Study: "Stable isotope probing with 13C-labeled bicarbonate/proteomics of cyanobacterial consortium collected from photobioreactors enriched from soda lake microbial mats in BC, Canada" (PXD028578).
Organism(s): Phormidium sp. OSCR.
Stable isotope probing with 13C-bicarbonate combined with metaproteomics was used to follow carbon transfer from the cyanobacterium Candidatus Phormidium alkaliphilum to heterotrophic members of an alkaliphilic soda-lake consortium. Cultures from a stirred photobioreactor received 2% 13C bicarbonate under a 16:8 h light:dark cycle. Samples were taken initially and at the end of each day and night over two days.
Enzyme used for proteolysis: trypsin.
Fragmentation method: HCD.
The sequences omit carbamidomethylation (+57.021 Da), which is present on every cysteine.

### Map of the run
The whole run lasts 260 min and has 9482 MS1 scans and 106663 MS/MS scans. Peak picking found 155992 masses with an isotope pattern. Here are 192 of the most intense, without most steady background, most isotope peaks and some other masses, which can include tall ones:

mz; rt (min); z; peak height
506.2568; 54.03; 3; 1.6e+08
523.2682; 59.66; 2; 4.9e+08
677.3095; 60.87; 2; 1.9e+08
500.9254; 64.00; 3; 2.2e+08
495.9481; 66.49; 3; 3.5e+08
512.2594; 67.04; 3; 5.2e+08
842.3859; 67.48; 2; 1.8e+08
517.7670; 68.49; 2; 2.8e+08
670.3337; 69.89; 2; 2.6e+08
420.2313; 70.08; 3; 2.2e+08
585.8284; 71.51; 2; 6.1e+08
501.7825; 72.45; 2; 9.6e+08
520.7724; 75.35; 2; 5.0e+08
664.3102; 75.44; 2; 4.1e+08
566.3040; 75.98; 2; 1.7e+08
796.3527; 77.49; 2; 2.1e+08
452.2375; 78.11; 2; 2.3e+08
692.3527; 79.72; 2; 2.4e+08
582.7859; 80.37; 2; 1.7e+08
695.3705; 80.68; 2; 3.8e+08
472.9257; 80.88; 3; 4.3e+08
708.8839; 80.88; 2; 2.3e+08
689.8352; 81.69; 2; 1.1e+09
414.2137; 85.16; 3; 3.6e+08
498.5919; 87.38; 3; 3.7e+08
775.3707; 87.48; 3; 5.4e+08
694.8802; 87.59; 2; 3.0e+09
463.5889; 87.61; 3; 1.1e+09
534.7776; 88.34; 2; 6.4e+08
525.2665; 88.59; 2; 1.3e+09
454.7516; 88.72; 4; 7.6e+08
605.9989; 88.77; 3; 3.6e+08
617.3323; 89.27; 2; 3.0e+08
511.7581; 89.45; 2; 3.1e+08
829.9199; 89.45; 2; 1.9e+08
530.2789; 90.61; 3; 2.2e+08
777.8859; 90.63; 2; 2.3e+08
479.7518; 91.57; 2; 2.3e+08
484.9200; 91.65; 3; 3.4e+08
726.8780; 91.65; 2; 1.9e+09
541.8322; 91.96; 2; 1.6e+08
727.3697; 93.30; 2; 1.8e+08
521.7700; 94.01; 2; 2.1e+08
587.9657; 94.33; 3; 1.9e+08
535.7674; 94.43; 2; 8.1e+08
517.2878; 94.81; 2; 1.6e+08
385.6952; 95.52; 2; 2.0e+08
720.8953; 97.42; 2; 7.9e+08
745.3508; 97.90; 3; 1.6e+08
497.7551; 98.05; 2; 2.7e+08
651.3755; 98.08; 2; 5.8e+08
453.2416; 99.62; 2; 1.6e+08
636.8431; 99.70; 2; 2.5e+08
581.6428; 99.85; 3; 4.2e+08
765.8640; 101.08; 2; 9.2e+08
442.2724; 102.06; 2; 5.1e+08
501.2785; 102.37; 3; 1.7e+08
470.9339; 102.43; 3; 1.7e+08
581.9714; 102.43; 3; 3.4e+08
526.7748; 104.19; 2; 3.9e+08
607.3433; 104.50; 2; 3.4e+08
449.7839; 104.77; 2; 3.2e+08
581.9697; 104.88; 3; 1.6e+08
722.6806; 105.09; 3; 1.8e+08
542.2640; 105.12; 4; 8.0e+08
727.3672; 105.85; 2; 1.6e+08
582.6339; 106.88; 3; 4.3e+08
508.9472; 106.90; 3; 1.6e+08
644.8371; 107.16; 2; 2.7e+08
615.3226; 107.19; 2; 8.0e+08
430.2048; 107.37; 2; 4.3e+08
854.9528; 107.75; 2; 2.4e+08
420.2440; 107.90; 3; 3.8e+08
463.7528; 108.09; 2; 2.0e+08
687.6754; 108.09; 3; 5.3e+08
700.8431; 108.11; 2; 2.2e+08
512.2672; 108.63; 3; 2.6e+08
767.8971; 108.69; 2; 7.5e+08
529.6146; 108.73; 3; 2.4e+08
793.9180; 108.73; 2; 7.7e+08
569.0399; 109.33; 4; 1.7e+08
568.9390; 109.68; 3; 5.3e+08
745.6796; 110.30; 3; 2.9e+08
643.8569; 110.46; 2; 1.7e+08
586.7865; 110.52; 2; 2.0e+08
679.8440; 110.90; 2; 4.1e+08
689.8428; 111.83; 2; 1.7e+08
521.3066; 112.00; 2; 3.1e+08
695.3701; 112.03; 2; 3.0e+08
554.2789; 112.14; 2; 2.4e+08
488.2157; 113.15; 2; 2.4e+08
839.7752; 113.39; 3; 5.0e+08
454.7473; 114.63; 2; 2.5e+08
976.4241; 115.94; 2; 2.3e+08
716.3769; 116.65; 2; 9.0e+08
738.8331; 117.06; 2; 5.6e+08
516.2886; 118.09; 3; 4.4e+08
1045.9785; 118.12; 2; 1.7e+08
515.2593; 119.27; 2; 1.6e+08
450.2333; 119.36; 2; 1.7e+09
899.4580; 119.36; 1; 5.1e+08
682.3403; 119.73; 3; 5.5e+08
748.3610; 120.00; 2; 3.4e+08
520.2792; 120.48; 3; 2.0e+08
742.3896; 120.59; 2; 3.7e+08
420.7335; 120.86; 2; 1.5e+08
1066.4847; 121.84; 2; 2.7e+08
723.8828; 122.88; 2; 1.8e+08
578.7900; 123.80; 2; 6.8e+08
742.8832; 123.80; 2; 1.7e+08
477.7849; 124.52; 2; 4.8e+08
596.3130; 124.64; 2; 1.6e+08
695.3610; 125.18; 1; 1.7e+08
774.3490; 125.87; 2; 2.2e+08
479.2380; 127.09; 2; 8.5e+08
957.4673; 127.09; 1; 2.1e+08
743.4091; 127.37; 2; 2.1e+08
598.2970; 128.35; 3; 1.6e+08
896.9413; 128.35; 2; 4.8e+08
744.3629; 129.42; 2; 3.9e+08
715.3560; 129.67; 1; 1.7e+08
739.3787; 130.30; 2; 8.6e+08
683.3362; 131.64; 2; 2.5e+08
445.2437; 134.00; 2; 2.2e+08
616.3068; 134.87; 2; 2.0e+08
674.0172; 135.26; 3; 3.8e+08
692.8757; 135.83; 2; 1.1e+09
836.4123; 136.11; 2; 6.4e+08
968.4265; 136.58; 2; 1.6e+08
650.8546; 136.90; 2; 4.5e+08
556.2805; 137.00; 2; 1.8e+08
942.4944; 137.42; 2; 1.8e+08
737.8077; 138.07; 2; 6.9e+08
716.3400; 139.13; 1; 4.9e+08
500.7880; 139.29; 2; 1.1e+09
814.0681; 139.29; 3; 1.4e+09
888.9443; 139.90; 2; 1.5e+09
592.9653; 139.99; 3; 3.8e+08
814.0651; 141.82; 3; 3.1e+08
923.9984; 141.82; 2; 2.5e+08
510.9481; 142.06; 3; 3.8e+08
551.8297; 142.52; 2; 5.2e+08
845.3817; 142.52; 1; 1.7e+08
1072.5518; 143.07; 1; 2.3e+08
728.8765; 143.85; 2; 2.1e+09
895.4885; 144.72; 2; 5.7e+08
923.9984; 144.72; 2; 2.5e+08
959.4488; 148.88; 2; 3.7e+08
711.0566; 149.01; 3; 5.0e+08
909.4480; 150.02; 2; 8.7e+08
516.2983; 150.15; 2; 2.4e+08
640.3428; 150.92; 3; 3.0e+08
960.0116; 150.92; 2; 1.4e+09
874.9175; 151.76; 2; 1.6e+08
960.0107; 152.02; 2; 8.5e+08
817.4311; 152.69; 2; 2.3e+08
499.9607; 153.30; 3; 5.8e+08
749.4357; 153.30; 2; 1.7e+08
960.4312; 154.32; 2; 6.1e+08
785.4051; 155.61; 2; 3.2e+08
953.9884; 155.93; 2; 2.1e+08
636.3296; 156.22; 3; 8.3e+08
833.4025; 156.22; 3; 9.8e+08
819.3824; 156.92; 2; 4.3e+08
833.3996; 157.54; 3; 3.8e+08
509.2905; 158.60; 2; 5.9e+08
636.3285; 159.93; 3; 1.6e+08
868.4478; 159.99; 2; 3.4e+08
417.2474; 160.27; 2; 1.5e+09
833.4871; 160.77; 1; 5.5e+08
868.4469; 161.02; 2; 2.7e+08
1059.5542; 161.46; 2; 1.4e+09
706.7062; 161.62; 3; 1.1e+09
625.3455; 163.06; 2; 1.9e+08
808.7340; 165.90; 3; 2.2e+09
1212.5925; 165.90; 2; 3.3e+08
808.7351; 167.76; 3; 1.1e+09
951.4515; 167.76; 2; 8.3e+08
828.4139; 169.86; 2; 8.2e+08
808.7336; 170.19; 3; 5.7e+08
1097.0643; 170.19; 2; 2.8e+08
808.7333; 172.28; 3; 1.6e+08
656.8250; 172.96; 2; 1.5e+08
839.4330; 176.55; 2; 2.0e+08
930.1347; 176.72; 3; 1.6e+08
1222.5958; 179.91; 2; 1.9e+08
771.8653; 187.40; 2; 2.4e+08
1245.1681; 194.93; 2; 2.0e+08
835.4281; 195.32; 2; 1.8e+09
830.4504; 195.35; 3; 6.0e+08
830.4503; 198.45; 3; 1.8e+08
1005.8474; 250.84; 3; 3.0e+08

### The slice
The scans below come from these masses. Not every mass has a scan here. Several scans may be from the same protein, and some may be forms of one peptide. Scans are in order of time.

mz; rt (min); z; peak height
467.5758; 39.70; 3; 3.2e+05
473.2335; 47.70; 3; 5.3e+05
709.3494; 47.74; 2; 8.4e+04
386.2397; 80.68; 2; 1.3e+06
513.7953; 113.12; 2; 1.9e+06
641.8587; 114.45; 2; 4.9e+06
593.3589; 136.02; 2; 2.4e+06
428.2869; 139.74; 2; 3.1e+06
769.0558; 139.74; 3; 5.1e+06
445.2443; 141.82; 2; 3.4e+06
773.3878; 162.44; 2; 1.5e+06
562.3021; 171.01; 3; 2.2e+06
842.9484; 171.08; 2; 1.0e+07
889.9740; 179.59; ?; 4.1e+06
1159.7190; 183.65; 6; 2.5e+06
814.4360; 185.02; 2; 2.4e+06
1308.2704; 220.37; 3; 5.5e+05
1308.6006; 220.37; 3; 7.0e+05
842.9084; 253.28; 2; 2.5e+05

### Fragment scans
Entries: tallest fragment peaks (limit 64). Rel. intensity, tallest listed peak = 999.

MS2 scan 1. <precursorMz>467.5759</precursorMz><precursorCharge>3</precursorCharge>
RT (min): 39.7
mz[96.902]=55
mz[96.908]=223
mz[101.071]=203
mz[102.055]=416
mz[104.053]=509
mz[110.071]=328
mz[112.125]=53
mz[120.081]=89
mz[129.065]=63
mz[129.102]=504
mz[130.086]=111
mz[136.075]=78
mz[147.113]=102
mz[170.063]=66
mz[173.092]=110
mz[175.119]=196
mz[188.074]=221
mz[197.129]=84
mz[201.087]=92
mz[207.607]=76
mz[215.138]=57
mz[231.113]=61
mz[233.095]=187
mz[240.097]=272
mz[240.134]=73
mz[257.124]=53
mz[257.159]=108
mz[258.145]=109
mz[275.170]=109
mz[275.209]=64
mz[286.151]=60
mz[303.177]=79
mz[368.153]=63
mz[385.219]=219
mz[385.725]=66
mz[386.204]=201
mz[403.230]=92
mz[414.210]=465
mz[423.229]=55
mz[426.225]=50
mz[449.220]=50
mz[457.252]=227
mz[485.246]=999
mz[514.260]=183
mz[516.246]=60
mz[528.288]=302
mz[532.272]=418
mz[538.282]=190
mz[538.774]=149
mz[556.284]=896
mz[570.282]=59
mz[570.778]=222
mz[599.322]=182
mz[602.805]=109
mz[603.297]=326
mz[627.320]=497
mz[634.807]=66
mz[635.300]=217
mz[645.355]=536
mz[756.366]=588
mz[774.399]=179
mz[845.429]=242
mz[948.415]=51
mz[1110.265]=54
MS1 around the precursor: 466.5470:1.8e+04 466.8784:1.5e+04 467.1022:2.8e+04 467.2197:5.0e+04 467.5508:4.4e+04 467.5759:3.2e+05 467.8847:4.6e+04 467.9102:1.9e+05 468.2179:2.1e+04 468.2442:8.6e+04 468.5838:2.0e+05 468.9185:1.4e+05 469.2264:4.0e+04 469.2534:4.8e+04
Assignments: 485.246 (b(4)), 556.284 (b(5)), 756.366 (b(7)), 645.355 (y(5)), 129.102 (y(1)-18), 627.320 (b(6)), 414.210 (b(3)), 532.272 (y(4)), 102.055 (immonium E), 528.288 (a(5)), 845.429 (y(7)), 457.252 (a(4)), 385.219 (y(3)-18), 101.071 (immonium Q), 386.204 (y(3)-17), 514.260 (y(4)-18), 599.322 (a(6)), 774.399 (y(6)), 130.086 (y(1)-17), 173.092 (internal AE-28), 275.170 (y(2)), 258.145 (y(2)-17), 257.159 (y(2)-18), 147.113 (y(1)), 201.087 (internal AE), 403.230 (y(3)), 207.607 (b(3)^2), 286.151 (b(2)), 257.124 (internal QQ), 426.225 (b(8)-18^2)
Peptide call: REQAAAEIEQQK (very high, 99%)

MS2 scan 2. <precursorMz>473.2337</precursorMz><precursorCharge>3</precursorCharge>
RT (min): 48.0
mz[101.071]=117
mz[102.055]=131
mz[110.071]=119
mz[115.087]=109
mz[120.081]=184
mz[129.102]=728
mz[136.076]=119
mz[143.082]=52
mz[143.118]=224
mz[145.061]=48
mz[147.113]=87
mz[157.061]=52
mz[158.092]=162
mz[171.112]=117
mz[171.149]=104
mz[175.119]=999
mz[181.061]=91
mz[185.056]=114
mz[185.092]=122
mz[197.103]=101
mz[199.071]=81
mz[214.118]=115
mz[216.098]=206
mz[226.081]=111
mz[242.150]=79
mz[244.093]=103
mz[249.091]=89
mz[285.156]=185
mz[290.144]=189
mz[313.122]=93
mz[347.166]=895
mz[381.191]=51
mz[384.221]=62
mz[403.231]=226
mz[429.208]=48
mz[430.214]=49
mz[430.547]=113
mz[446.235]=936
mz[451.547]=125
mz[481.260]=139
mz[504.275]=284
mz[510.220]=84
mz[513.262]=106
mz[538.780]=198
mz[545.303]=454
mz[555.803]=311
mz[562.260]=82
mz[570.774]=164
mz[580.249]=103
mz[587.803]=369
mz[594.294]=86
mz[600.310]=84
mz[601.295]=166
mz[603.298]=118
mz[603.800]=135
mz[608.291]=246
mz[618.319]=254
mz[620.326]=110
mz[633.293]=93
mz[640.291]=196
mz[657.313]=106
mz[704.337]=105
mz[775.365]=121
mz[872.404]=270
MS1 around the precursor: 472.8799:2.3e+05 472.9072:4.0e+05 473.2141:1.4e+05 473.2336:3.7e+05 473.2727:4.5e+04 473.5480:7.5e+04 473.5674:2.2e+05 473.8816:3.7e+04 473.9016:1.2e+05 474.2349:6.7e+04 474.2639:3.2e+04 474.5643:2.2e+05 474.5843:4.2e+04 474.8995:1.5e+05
Assignments: 175.119 (y(1)), 587.803 (y(10)^2), 555.803 (y(10)-64^2), 504.275 (y(4)), 618.319 (y(5)), 403.231 (y(3)), 216.098 (a(2)), 290.144 (y(2)), 601.295 (y(5)-17), 158.092 (y(1)-17), 102.055 (immonium E), 226.081 (b(2)-18), 244.093 (b(2)), 600.310 (y(5)-18)
Peptide call: NEGRPM[Oxidation]VNTIDR (very high, 99%)

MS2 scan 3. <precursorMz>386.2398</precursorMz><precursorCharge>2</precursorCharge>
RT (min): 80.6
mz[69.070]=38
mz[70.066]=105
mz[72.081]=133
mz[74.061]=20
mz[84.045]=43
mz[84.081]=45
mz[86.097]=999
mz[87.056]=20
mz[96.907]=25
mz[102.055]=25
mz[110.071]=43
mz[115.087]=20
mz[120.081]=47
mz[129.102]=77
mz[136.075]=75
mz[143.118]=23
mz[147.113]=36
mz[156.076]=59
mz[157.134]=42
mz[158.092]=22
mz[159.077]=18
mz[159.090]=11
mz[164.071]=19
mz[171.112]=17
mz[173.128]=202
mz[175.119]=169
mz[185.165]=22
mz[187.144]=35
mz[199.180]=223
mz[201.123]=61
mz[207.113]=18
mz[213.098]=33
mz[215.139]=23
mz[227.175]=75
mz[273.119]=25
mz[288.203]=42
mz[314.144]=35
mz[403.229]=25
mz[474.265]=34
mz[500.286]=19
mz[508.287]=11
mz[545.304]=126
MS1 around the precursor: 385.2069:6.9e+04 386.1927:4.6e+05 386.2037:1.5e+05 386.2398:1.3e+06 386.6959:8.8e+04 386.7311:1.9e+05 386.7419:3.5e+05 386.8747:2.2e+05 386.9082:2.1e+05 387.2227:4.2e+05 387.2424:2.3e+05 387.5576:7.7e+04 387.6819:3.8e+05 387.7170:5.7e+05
Assignments: 86.097 (immonium L/I), 199.180 (a(2)), 175.119 (y(1)), 545.304 (y(5)), 227.175 (b(2)), 288.203 (y(2)), 474.265 (y(4)), 158.092 (y(1)-17)
Peptide call: ILADALR (very low, 30%); or LLAAIDR (very low, 5%); or LIAAIDR (very low, 5%); or LLAALDR (very low, 5%)

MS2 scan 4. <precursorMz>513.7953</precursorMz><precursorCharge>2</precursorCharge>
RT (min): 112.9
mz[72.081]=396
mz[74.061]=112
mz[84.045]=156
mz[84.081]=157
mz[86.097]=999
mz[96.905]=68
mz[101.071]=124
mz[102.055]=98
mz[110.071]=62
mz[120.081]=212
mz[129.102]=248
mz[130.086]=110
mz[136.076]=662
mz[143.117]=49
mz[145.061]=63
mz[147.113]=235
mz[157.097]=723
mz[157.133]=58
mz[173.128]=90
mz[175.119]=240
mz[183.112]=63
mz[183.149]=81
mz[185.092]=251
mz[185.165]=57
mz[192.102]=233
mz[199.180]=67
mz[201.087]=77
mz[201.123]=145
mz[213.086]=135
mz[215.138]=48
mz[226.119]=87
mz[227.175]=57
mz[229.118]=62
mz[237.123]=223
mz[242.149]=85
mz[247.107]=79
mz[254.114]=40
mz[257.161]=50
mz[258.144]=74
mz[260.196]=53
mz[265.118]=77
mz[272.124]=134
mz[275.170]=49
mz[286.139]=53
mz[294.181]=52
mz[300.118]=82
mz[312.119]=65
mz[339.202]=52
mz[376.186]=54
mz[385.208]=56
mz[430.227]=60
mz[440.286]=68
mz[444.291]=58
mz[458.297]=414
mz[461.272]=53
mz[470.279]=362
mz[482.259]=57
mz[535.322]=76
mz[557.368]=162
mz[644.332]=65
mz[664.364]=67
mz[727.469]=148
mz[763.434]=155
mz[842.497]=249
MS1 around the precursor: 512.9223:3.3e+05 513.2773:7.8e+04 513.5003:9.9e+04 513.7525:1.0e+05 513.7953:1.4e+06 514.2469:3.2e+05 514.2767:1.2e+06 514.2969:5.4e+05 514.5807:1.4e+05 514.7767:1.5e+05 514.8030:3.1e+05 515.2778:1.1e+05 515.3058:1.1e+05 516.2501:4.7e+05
Assignments: 86.097 (immonium L/I), 157.097 (a(2)), 458.297 (y(4)), 72.081 (immonium V), 470.279 (y(9)^2), 185.092 (b(2)), 842.497 (y(8)), 129.102 (y(1)-18), 147.113 (y(1)), 557.368 (y(5)), 84.081 (immonium K-17), 727.469 (y(7)), 213.086 (internal PN[Deamidated]), 272.124 (a(3)), 74.061 (immonium T), 130.086 (y(1)-17), 300.118 (b(3)), 440.286 (y(4)-18), 482.259 (internal PN[Deamidated]GIV), 385.208 (internal N[Deamidated]GIV), 286.139 (internal N[Deamidated]GI), 461.272 (y(9)-18^2), 260.196 (y(2)), 215.138 (internal TL)
Peptide call: SPN[Deamidated]GIVPTLK (very high, 99%)

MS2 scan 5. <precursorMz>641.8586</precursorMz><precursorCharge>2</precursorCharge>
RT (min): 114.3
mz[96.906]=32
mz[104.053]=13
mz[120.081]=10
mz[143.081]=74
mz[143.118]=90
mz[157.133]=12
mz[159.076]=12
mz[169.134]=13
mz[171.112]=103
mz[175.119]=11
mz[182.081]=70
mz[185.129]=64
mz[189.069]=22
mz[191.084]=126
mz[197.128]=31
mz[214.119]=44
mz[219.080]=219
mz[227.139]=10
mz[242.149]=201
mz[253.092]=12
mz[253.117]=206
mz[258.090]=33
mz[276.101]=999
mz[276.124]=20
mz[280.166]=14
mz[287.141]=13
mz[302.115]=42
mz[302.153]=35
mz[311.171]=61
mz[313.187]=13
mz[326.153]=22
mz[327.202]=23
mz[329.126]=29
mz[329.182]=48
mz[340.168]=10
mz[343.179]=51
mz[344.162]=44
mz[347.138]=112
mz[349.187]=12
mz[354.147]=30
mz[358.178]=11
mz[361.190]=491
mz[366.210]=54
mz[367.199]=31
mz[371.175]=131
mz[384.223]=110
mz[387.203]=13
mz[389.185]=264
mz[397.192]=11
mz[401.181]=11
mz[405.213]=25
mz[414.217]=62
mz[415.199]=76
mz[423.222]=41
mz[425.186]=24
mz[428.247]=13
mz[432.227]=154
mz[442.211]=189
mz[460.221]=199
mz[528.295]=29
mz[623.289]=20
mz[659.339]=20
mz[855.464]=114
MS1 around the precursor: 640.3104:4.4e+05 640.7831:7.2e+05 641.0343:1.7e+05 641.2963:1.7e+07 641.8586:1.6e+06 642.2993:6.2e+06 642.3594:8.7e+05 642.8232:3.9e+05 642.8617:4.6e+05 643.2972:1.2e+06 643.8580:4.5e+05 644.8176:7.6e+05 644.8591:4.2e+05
Assignments: 361.190 (y(3)), 855.464 (y(8)), 343.179 (y(3)-18), 344.162 (y(3)-17), 214.119 (b(2)), 327.202 (b(3)), 659.339 (y(6)), 428.247 (b(4)), 175.119 (y(1))
Peptide call: VNLTPVAINEGR (high, 85%)

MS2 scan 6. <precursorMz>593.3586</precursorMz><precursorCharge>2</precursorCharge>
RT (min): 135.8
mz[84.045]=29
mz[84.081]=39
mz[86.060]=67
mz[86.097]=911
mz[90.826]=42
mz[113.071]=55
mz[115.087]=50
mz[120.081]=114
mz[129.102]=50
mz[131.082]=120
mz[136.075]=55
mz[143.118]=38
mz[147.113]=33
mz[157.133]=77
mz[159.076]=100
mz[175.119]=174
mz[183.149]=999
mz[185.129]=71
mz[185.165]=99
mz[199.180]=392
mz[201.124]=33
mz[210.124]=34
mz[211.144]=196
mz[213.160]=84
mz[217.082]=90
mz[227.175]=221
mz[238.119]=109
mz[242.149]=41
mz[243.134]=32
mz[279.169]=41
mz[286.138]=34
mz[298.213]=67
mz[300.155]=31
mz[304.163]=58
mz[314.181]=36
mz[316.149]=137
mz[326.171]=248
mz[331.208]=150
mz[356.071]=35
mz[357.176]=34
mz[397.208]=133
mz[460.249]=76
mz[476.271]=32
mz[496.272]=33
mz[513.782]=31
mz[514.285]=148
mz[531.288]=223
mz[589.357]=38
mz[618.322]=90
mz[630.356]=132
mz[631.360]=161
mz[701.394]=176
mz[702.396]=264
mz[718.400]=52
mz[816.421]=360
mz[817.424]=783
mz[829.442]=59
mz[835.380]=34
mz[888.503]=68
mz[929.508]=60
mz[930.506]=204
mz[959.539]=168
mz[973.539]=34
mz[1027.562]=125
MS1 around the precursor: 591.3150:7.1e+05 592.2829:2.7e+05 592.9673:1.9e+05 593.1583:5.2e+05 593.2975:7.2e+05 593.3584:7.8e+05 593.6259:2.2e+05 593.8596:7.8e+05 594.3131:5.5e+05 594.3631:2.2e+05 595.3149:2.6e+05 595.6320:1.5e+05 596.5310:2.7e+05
Assignments: 86.097 (immonium L/I), 199.180 (a(2)), 227.175 (b(2)), 959.539 (y(9)), 888.503 (y(8)), 298.213 (b(3)), 718.400 (y(6)), 129.102 (y(1)-18), 242.149 (internal AAV), 84.081 (immonium K-17), 589.357 (y(5)), 147.113 (y(1)), 476.271 (y(4)), 300.155 (internal AVE), 84.045 (immonium E-18)
Peptide call: ILAAVELTEVK (very high, 99%)

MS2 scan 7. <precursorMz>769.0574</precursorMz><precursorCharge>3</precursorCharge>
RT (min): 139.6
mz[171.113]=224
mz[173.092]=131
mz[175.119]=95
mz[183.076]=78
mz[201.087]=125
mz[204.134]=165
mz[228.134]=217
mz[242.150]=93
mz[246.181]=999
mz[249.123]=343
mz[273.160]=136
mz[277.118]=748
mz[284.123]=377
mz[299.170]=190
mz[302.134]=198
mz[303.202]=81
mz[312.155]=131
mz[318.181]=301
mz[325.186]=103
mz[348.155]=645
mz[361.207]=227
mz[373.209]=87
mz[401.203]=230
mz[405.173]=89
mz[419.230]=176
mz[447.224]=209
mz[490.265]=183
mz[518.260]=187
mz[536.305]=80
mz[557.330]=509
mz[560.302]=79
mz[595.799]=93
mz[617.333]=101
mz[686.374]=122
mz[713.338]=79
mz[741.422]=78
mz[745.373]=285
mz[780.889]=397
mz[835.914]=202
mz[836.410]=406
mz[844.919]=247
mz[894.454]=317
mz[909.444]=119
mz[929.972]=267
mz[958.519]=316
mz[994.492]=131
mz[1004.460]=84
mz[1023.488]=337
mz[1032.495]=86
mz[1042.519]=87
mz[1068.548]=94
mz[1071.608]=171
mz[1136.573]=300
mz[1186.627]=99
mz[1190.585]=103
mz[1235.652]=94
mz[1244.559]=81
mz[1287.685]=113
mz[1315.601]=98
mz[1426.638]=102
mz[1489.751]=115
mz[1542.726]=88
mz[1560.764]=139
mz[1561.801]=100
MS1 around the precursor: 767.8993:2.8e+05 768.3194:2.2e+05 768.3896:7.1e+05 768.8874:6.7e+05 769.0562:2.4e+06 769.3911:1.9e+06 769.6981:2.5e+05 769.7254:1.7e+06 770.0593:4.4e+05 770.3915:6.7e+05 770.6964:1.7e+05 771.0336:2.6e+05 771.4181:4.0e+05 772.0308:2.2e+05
Assignments: 246.181 (y(2)), 277.118 (internal FE), 348.155 (internal FEA), 557.330 (y(5)), 836.410 (y(16)-17^2), 780.889 (y(15)^2), 249.123 (internal FE-28), 894.454 (y(17)^2), 958.519 (y(9)), 318.181 (b(3)), 929.972 (y(18)^2), 844.919 (y(16)^2), 361.207 (y(3)), 171.113 (b(2)), 228.134 (internal VQ), 447.224 (b(4)), 835.914 (y(16)-18^2), 299.170 (internal AVQ), 518.260 (b(5)), 490.265 (a(5)), 419.230 (a(4)), 1071.608 (y(10)), 1560.764 (y(15)), 994.492 (y(19)^2), 173.092 (internal EA-28), 312.155 (internal PVD), 201.087 (internal EA), 686.374 (y(6)), 1287.685 (y(12)), 617.333 (b(6)), 1186.627 (y(11)), 536.305 (y(10)^2), 183.076 (internal EA-18)
Peptide call: GIFEAVQASDTDLGSKEPVDVK (very high, 99%)

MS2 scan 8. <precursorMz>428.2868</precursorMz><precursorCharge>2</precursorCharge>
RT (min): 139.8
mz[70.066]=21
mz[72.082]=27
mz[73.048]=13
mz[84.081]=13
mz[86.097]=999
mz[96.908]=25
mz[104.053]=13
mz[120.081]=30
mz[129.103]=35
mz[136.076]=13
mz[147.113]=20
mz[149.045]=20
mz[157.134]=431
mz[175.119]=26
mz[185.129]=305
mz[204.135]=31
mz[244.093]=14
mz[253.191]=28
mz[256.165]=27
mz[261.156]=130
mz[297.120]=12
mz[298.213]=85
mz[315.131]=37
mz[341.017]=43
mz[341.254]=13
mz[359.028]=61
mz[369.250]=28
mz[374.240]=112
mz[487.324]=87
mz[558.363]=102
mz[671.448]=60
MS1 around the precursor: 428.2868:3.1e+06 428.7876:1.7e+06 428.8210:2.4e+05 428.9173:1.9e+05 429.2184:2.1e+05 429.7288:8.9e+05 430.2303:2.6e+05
Assignments: 86.097 (immonium L/I), 157.134 (a(2)), 185.129 (b(2)), 261.156 (y(3)), 374.240 (y(4)), 558.363 (y(6)), 487.324 (y(5)), 298.213 (b(3)), 671.448 (y(7)), 129.103 (y(1)-18), 204.135 (y(2)), 369.250 (b(4)), 256.165 (internal ALA), 147.113 (y(1)), 341.254 (a(4)), 84.081 (immonium K-17)
Peptide call: LALALLGGK (very high, 99%)

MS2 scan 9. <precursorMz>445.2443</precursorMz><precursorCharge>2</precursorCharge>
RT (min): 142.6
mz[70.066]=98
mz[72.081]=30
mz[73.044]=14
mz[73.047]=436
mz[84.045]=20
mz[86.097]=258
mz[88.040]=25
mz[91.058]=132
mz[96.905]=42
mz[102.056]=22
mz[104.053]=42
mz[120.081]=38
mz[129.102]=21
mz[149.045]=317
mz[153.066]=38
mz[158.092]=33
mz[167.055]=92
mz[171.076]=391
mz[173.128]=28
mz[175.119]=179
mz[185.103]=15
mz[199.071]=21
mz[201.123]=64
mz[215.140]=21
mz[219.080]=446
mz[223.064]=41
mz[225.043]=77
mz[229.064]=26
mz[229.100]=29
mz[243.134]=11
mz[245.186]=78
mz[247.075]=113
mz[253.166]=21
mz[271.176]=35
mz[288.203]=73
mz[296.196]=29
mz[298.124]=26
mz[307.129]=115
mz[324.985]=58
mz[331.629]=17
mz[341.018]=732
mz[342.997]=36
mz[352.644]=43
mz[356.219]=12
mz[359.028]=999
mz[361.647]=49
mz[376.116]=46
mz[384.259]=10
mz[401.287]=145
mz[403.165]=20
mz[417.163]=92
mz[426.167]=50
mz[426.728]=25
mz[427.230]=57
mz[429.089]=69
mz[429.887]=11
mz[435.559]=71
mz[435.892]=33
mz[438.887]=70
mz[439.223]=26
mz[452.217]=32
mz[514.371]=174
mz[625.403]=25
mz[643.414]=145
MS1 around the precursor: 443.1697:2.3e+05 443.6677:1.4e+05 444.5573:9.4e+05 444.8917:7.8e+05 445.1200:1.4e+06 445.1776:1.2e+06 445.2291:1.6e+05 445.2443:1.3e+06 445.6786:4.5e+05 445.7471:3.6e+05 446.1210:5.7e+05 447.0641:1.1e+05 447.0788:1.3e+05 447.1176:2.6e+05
Assignments: 219.080 (a(2)), 86.097 (immonium L/I), 175.119 (y(1)), 514.371 (y(4)), 643.414 (y(5)), 401.287 (y(3)), 247.075 (b(2)), 288.203 (y(2)), 376.116 (b(3)), 104.053 (immonium M), 271.176 (y(2)-17), 158.092 (y(1)-17), 229.064 (b(2)-18), 88.040 (a(1)), 625.403 (y(5)-18), 102.056 (immonium E), 84.045 (immonium E-18), 356.219 (internal EII), 384.259 (y(3)-17)
Peptide call: DMEIILR (very high, 99%)

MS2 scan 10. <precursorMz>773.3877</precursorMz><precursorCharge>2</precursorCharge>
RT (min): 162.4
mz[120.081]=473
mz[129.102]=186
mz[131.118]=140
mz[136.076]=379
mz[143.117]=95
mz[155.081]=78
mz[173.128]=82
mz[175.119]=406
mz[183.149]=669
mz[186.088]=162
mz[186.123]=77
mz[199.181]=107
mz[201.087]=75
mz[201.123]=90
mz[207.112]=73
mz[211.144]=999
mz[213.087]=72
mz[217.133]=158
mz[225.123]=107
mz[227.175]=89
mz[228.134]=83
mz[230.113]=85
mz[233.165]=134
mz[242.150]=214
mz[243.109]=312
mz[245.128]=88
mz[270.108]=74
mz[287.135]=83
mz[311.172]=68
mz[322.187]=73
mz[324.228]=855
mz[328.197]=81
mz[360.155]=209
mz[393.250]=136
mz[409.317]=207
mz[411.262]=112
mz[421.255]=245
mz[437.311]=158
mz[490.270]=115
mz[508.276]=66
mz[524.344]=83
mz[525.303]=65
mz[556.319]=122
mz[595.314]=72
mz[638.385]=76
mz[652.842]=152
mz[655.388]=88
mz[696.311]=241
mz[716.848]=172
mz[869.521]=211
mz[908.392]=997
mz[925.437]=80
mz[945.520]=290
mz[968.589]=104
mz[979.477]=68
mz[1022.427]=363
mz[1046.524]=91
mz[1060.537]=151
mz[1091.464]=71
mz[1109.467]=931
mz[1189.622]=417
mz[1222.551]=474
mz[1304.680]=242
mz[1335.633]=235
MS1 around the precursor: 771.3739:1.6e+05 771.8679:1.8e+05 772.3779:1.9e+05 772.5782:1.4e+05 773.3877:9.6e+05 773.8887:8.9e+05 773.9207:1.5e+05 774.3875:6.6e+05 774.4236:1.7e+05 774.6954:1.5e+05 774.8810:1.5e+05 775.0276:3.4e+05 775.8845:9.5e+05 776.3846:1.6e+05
Assignments: 211.144 (b(2)), 908.392 (y(7)), 1109.467 (y(9)), 324.228 (b(3)), 183.149 (a(2)), 1222.551 (y(10)), 120.081 (immonium F), 175.119 (y(1)), 1022.427 (y(8)), 421.255 (y(3)), 696.311 (y(5)), 1335.633 (y(11)), 409.317 (a(4)), 716.848 (y(12)^2), 437.311 (b(4)), 411.262 (internal PLLS), 199.181 (internal LL-28), 201.123 (internal LS), 227.175 (internal LL), 524.344 (b(5)), 173.128 (internal LS-28), 638.385 (b(6)), 322.187 (y(2)), 213.087 (internal PD), 1091.464 (y(9)-18), 525.303 (internal PLLSN)
Peptide call: LPLLSNPDCDVFR (very high, 99%)

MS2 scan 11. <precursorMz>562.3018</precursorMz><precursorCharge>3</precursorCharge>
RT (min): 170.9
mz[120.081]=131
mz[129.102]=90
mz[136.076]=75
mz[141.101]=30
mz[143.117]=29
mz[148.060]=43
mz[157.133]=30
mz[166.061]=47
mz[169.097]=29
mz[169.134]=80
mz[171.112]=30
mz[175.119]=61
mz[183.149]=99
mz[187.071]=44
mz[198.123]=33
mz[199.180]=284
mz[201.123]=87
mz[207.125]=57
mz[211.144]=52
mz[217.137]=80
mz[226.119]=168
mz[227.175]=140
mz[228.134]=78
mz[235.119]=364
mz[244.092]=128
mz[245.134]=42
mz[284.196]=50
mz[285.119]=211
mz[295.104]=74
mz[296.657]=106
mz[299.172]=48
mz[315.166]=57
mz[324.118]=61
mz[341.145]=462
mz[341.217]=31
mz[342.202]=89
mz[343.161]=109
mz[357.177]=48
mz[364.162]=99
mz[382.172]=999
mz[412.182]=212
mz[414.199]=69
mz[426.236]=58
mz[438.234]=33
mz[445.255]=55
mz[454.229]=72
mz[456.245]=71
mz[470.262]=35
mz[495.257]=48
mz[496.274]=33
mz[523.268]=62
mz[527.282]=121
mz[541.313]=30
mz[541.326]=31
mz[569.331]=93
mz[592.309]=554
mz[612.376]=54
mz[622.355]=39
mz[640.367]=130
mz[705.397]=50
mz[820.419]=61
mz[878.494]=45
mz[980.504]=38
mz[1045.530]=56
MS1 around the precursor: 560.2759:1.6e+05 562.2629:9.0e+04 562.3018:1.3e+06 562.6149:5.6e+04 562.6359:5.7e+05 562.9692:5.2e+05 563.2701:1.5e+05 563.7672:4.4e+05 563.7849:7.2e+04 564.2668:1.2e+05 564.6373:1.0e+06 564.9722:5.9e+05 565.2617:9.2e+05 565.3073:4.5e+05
Assignments: 382.172 (y(3)), 592.309 (y(5)), 341.145 (internal PQD), 235.119 (internal PH), 199.180 (a(2)), 412.182 (internal APQD), 285.119 (y(2)), 226.119 (internal PQ), 227.175 (b(2)), 640.367 (b(7)), 244.092 (internal QD), 343.161 (internal DAGV), 296.657 (y(5)^2), 183.149 (internal IP-28), 364.162 (y(3)-18), 569.331 (b(6)), 342.202 (b(3)), 228.134 (internal AGV), 454.229 (internal PQDI), 523.268 (y(9)^2), 820.419 (y(7)), 207.125 (internal PH-28), 1045.530 (y(9)), 445.255 (internal PLPH), 612.376 (a(7)), 211.144 (internal IP), 705.397 (y(6)), 495.257 (y(4)), 299.172 (internal AGVA), 357.177 (internal QDI), 187.071 (internal DA), 148.060 (y(1)), 622.355 (b(7)-18), 980.504 (b(10)), 470.262 (b(5)), 198.123 (internal PQ-28), 171.112 (internal VA), 141.101 (internal AP-28), 143.117 (internal VA-28), 169.097 (internal AP)
Peptide call: LLDAGVAPQDIPLPHE (very high, 99%)

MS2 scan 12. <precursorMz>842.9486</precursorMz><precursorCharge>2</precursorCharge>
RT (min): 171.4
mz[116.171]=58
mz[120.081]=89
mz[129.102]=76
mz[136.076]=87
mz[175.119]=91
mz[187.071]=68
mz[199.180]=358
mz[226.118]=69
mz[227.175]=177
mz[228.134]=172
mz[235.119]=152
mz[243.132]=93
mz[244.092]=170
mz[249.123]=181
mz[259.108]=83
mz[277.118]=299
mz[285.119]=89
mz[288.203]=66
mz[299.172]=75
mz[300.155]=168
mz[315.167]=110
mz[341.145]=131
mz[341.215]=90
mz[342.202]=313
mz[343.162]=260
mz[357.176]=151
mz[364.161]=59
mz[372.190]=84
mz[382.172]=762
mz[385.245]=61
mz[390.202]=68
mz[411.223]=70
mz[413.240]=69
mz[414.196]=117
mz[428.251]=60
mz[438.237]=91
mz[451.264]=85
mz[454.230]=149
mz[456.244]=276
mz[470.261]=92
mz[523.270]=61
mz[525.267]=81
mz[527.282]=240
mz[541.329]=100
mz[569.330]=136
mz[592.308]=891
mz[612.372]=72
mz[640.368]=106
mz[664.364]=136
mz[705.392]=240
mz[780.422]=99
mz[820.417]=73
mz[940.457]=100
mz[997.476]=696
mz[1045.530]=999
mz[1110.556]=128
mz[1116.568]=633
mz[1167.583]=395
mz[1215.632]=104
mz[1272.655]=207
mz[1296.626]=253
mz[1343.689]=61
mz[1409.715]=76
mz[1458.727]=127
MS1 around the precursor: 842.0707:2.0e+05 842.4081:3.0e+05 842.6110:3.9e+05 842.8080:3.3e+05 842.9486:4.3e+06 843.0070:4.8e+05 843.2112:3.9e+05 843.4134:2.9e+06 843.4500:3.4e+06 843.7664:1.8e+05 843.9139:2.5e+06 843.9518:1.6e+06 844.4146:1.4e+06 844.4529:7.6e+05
Same neutral mass as scan 11, in a different charge state and at about the same time. The peaks in common include scan 11's b(7), y(2), y(3), y(5), y(6), y(7), y(9) and y(9)^2.
Assignments: 1045.530 (y(9)), 592.308 (y(5)), 382.172 (y(3)), 1116.568 (y(10)), 199.180 (a(2)), 342.202 (b(3)), 343.162 (internal DAGV), 705.392 (y(6)), 1272.655 (y(12)), 227.175 (b(2)), 228.134 (internal AGV), 244.092 (internal QD), 300.155 (internal LDA), 235.119 (internal PH), 357.176 (internal QDI), 454.230 (internal PQDI), 569.330 (b(6)), 664.364 (internal PQDIPL), 341.145 (internal PQD), 1458.727 (y(14)), 640.368 (b(7)), 1215.632 (y(11)), 470.261 (b(5)), 285.119 (y(2)), 299.172 (internal AGVA), 820.417 (y(7)), 612.372 (a(7)), 226.118 (internal PQ), 413.240 (b(4)), 187.071 (internal DA), 523.270 (y(9)^2), 1343.689 (y(13)), 385.245 (a(4)), 364.161 (y(3)-18)
Peptide call: LLDAGVAPQDIPLPHE (very high, 99%)

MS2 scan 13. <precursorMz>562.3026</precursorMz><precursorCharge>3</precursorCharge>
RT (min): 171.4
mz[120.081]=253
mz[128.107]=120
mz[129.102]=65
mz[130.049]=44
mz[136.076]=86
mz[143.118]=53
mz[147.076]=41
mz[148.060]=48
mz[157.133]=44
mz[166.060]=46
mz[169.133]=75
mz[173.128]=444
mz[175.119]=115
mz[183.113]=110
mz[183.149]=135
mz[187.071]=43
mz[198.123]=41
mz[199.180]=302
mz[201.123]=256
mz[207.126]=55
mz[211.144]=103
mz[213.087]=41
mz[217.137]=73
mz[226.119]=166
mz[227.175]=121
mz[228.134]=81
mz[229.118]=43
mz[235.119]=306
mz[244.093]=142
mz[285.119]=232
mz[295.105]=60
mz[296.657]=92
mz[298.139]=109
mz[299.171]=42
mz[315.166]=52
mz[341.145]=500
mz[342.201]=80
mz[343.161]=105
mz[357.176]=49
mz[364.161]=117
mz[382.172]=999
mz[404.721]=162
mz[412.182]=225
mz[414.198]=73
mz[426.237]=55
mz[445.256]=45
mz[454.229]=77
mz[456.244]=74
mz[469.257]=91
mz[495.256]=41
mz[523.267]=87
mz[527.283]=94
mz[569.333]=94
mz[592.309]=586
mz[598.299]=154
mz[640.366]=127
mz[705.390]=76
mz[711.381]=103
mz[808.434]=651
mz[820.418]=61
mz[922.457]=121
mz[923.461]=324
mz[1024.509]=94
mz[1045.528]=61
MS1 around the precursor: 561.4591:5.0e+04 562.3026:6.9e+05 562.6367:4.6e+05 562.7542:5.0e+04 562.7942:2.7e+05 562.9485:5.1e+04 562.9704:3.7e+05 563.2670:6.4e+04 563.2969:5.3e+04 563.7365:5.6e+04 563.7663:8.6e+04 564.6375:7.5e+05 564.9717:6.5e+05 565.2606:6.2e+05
Same precursor as scan 11. Recurring here: scan 11's y(3), y(4), y(5), y(5)^2, y(6), y(7), y(9) and y(9)^2.
Assignments: 382.172 (y(3)), 592.309 (y(5)), 341.145 (internal PQD), 199.180 (a(2)), 285.119 (y(2)), 412.182 (internal APQD), 244.093 (internal DAG), 640.366 (b(7)), 227.175 (b(2)), 364.161 (y(3)-18), 343.161 (internal DAGV), 569.333 (b(6)), 296.657 (y(5)^2), 523.267 (y(9)^2), 228.134 (internal AGV), 342.201 (b(3)), 454.229 (internal PQDI), 705.390 (y(6)), 820.418 (y(7)), 1045.528 (y(9)), 357.176 (internal QDI), 148.060 (y(1)), 445.256 (internal PLPH), 130.049 (y(1)-18), 299.171 (internal AGVA), 495.256 (y(4))
Peptide call: LLDAGVAPQDIPLPHE (very high, 99%)

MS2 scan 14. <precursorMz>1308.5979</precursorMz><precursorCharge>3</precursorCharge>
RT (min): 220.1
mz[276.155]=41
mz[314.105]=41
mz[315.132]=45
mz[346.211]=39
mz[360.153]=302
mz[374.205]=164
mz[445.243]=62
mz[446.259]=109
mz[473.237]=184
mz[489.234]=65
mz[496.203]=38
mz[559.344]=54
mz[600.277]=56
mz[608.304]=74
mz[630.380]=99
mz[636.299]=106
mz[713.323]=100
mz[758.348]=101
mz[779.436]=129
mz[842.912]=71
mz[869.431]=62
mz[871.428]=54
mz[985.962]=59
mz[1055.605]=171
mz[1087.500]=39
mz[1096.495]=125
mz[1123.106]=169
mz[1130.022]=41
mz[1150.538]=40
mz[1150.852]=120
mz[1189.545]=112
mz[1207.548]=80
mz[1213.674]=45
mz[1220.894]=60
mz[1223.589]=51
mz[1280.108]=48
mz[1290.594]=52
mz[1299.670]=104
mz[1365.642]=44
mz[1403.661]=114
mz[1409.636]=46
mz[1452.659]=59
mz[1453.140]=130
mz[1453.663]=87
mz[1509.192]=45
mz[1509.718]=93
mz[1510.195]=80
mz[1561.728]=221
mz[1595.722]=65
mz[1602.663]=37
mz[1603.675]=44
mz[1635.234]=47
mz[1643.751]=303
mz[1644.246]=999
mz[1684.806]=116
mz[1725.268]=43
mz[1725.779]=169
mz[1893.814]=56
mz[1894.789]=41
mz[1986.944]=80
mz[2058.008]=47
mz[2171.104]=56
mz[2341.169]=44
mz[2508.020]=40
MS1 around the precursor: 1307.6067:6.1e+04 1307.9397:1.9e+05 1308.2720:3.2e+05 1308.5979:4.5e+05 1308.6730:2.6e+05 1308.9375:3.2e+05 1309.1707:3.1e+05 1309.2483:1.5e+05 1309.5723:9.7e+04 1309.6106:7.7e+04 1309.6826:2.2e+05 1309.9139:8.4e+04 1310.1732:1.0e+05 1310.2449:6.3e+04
Assignments: 1644.246 (y(28)^2), 360.153 (b(3)), 473.237 (b(4)), 1725.779 (y(29)^2), 374.205 (internal PIY), 1453.140 (y(24)^2), 779.436 (y(6)), 1684.806 (y(14)), 636.299 (b(5)), 1509.718 (y(25)^2), 608.304 (a(5)), 842.912 (y(14)^2), 1595.722 (y(27)^2), 445.243 (a(4)), 1220.894 (y(31)^3), 985.962 (y(17)^2), 1635.234 (y(28)-18^2), 1409.636 (y(23)^2), 1365.642 (y(12)), 1087.500 (b(10)-18)
Peptide call: DFPIYPGDISMQN[Deamidated]WTWGNDYRPGTSEDNLIYTR isolated at M+1 (low, 40%); or DFPIYPGDISMQNWTWGN[Deamidated]DYRPGTSEDNLIYTR isolated at M+1 (very low, 20%); or DFPIYPGDISMQNWTWGNDYRPGTSEDNLIYTR isolated at M+2 (very low, 15%); or DFPIYPGDISMQ[Deamidated]NWTWGNDYRPGTSEDNLIYTR isolated at M+1 (very low, 15%)
Deamidation and a 13C precursor both add about 1 Da.

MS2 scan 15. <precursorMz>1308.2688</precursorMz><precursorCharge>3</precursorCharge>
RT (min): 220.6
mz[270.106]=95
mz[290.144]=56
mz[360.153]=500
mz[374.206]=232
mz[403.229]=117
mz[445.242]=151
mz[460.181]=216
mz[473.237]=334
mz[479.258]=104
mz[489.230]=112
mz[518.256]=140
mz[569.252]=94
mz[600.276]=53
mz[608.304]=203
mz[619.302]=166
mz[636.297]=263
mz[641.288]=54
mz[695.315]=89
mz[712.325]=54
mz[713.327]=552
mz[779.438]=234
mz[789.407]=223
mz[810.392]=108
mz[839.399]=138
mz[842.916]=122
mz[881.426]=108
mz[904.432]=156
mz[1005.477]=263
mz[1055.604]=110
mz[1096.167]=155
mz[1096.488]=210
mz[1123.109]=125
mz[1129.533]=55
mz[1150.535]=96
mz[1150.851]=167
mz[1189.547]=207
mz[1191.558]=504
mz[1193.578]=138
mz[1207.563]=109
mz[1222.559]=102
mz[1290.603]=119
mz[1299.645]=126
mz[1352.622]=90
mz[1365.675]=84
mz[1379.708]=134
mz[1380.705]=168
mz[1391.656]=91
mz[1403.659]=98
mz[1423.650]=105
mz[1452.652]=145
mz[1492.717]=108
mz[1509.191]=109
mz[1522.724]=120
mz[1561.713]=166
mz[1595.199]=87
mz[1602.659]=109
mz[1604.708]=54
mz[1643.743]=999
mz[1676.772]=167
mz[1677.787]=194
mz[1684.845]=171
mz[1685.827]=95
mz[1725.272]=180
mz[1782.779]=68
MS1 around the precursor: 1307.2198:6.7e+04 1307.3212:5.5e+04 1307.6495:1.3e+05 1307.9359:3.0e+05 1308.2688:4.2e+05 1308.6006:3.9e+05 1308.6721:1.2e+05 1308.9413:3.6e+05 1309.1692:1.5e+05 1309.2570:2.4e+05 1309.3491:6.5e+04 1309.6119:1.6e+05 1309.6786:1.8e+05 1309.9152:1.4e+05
Assignments: 1643.743 (y(28)^2), 360.153 (b(3)), 473.237 (b(4)), 636.297 (b(5)), 779.438 (y(6)), 374.206 (internal PIY), 608.304 (a(5)), 1725.272 (y(29)^2), 1684.845 (y(14)), 445.242 (a(4)), 1452.652 (y(24)^2), 1193.578 (y(10)-18), 842.916 (y(14)^2), 1509.191 (y(25)^2), 1222.559 (y(20)^2), 270.106 (internal PGD), 1595.199 (y(27)^2), 1365.675 (y(12)), 1129.533 (y(19)^2)
Peptide call: DFPIYPGDISMQNWTWGNDYRPGTSEDNLIYTR isolated at M+1 (high, 90%)

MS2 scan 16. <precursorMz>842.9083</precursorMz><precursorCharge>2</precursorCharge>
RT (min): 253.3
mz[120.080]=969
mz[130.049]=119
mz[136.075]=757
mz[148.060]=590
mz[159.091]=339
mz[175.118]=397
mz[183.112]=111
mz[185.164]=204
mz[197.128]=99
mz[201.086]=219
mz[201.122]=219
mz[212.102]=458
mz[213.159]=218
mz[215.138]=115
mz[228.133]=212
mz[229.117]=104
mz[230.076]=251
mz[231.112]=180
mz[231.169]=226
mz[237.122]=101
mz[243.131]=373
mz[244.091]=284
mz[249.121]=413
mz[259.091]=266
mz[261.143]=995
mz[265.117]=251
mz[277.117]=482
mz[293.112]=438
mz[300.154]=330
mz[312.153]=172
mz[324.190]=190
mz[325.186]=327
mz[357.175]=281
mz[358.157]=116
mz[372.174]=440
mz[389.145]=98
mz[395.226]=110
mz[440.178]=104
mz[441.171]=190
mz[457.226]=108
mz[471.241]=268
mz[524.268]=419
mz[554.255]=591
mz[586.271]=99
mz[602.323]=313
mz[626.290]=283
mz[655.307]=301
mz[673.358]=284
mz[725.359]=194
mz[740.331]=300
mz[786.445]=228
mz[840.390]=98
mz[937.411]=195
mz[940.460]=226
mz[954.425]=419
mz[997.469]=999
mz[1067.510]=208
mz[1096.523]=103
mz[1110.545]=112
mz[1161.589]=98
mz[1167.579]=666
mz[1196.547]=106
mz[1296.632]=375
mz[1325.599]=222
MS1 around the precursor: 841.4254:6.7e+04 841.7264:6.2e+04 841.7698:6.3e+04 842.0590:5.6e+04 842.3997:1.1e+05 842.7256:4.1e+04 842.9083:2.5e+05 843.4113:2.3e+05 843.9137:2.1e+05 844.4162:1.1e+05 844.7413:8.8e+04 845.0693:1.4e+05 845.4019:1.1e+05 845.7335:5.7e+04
Assignments: 261.143 (y(2)), 554.255 (b(5)), 148.060 (y(1)), 372.174 (internal LEE), 954.425 (b(8)), 243.131 (y(2)-18), 159.091 (immonium W), 325.186 (internal PNI), 740.331 (b(6)), 626.290 (internal PNIWD), 471.241 (y(4)-18), 230.076 (b(2)), 1325.599 (b(11)), 1067.510 (b(9)), 725.359 (internal PNIWDV), 441.171 (b(4)), 130.049 (y(1)-18), 358.157 (internal EEV), 457.226 (internal DVLE), 1196.547 (b(10))
Peptide call: NDPNIWDVLEEVIE (very high, 99%)

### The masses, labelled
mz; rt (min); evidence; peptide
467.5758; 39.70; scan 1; REQAAAEIEQQK
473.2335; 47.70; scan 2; NEGRPM[Oxidation]VNTIDR
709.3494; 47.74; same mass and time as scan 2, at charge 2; NEGRPM[Oxidation]VNTIDR
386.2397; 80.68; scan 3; ILADALR (only a guess)
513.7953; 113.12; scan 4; SPN[Deamidated]GIVPTLK
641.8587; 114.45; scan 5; VNLTPVAINEGR
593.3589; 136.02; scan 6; ILAAVELTEVK
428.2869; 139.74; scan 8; LALALLGGK
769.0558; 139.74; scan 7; GIFEAVQASDTDLGSKEPVDVK
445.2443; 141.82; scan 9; DMEIILR
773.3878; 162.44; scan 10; LPLLSNPDCDVFR
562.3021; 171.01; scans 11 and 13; LLDAGVAPQDIPLPHE
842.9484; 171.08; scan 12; LLDAGVAPQDIPLPHE
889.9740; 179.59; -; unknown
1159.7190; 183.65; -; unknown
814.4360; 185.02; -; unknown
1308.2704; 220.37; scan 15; DFPIYPGDISMQNWTWGNDYRPGTSEDNLIYTR isolated at M+1
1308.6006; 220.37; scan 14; DFPIYPGDISMQN[Deamidated]WTWGNDYRPGTSEDNLIYTR isolated at M+1 (uncertain)
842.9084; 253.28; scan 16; NDPNIWDVLEEVIE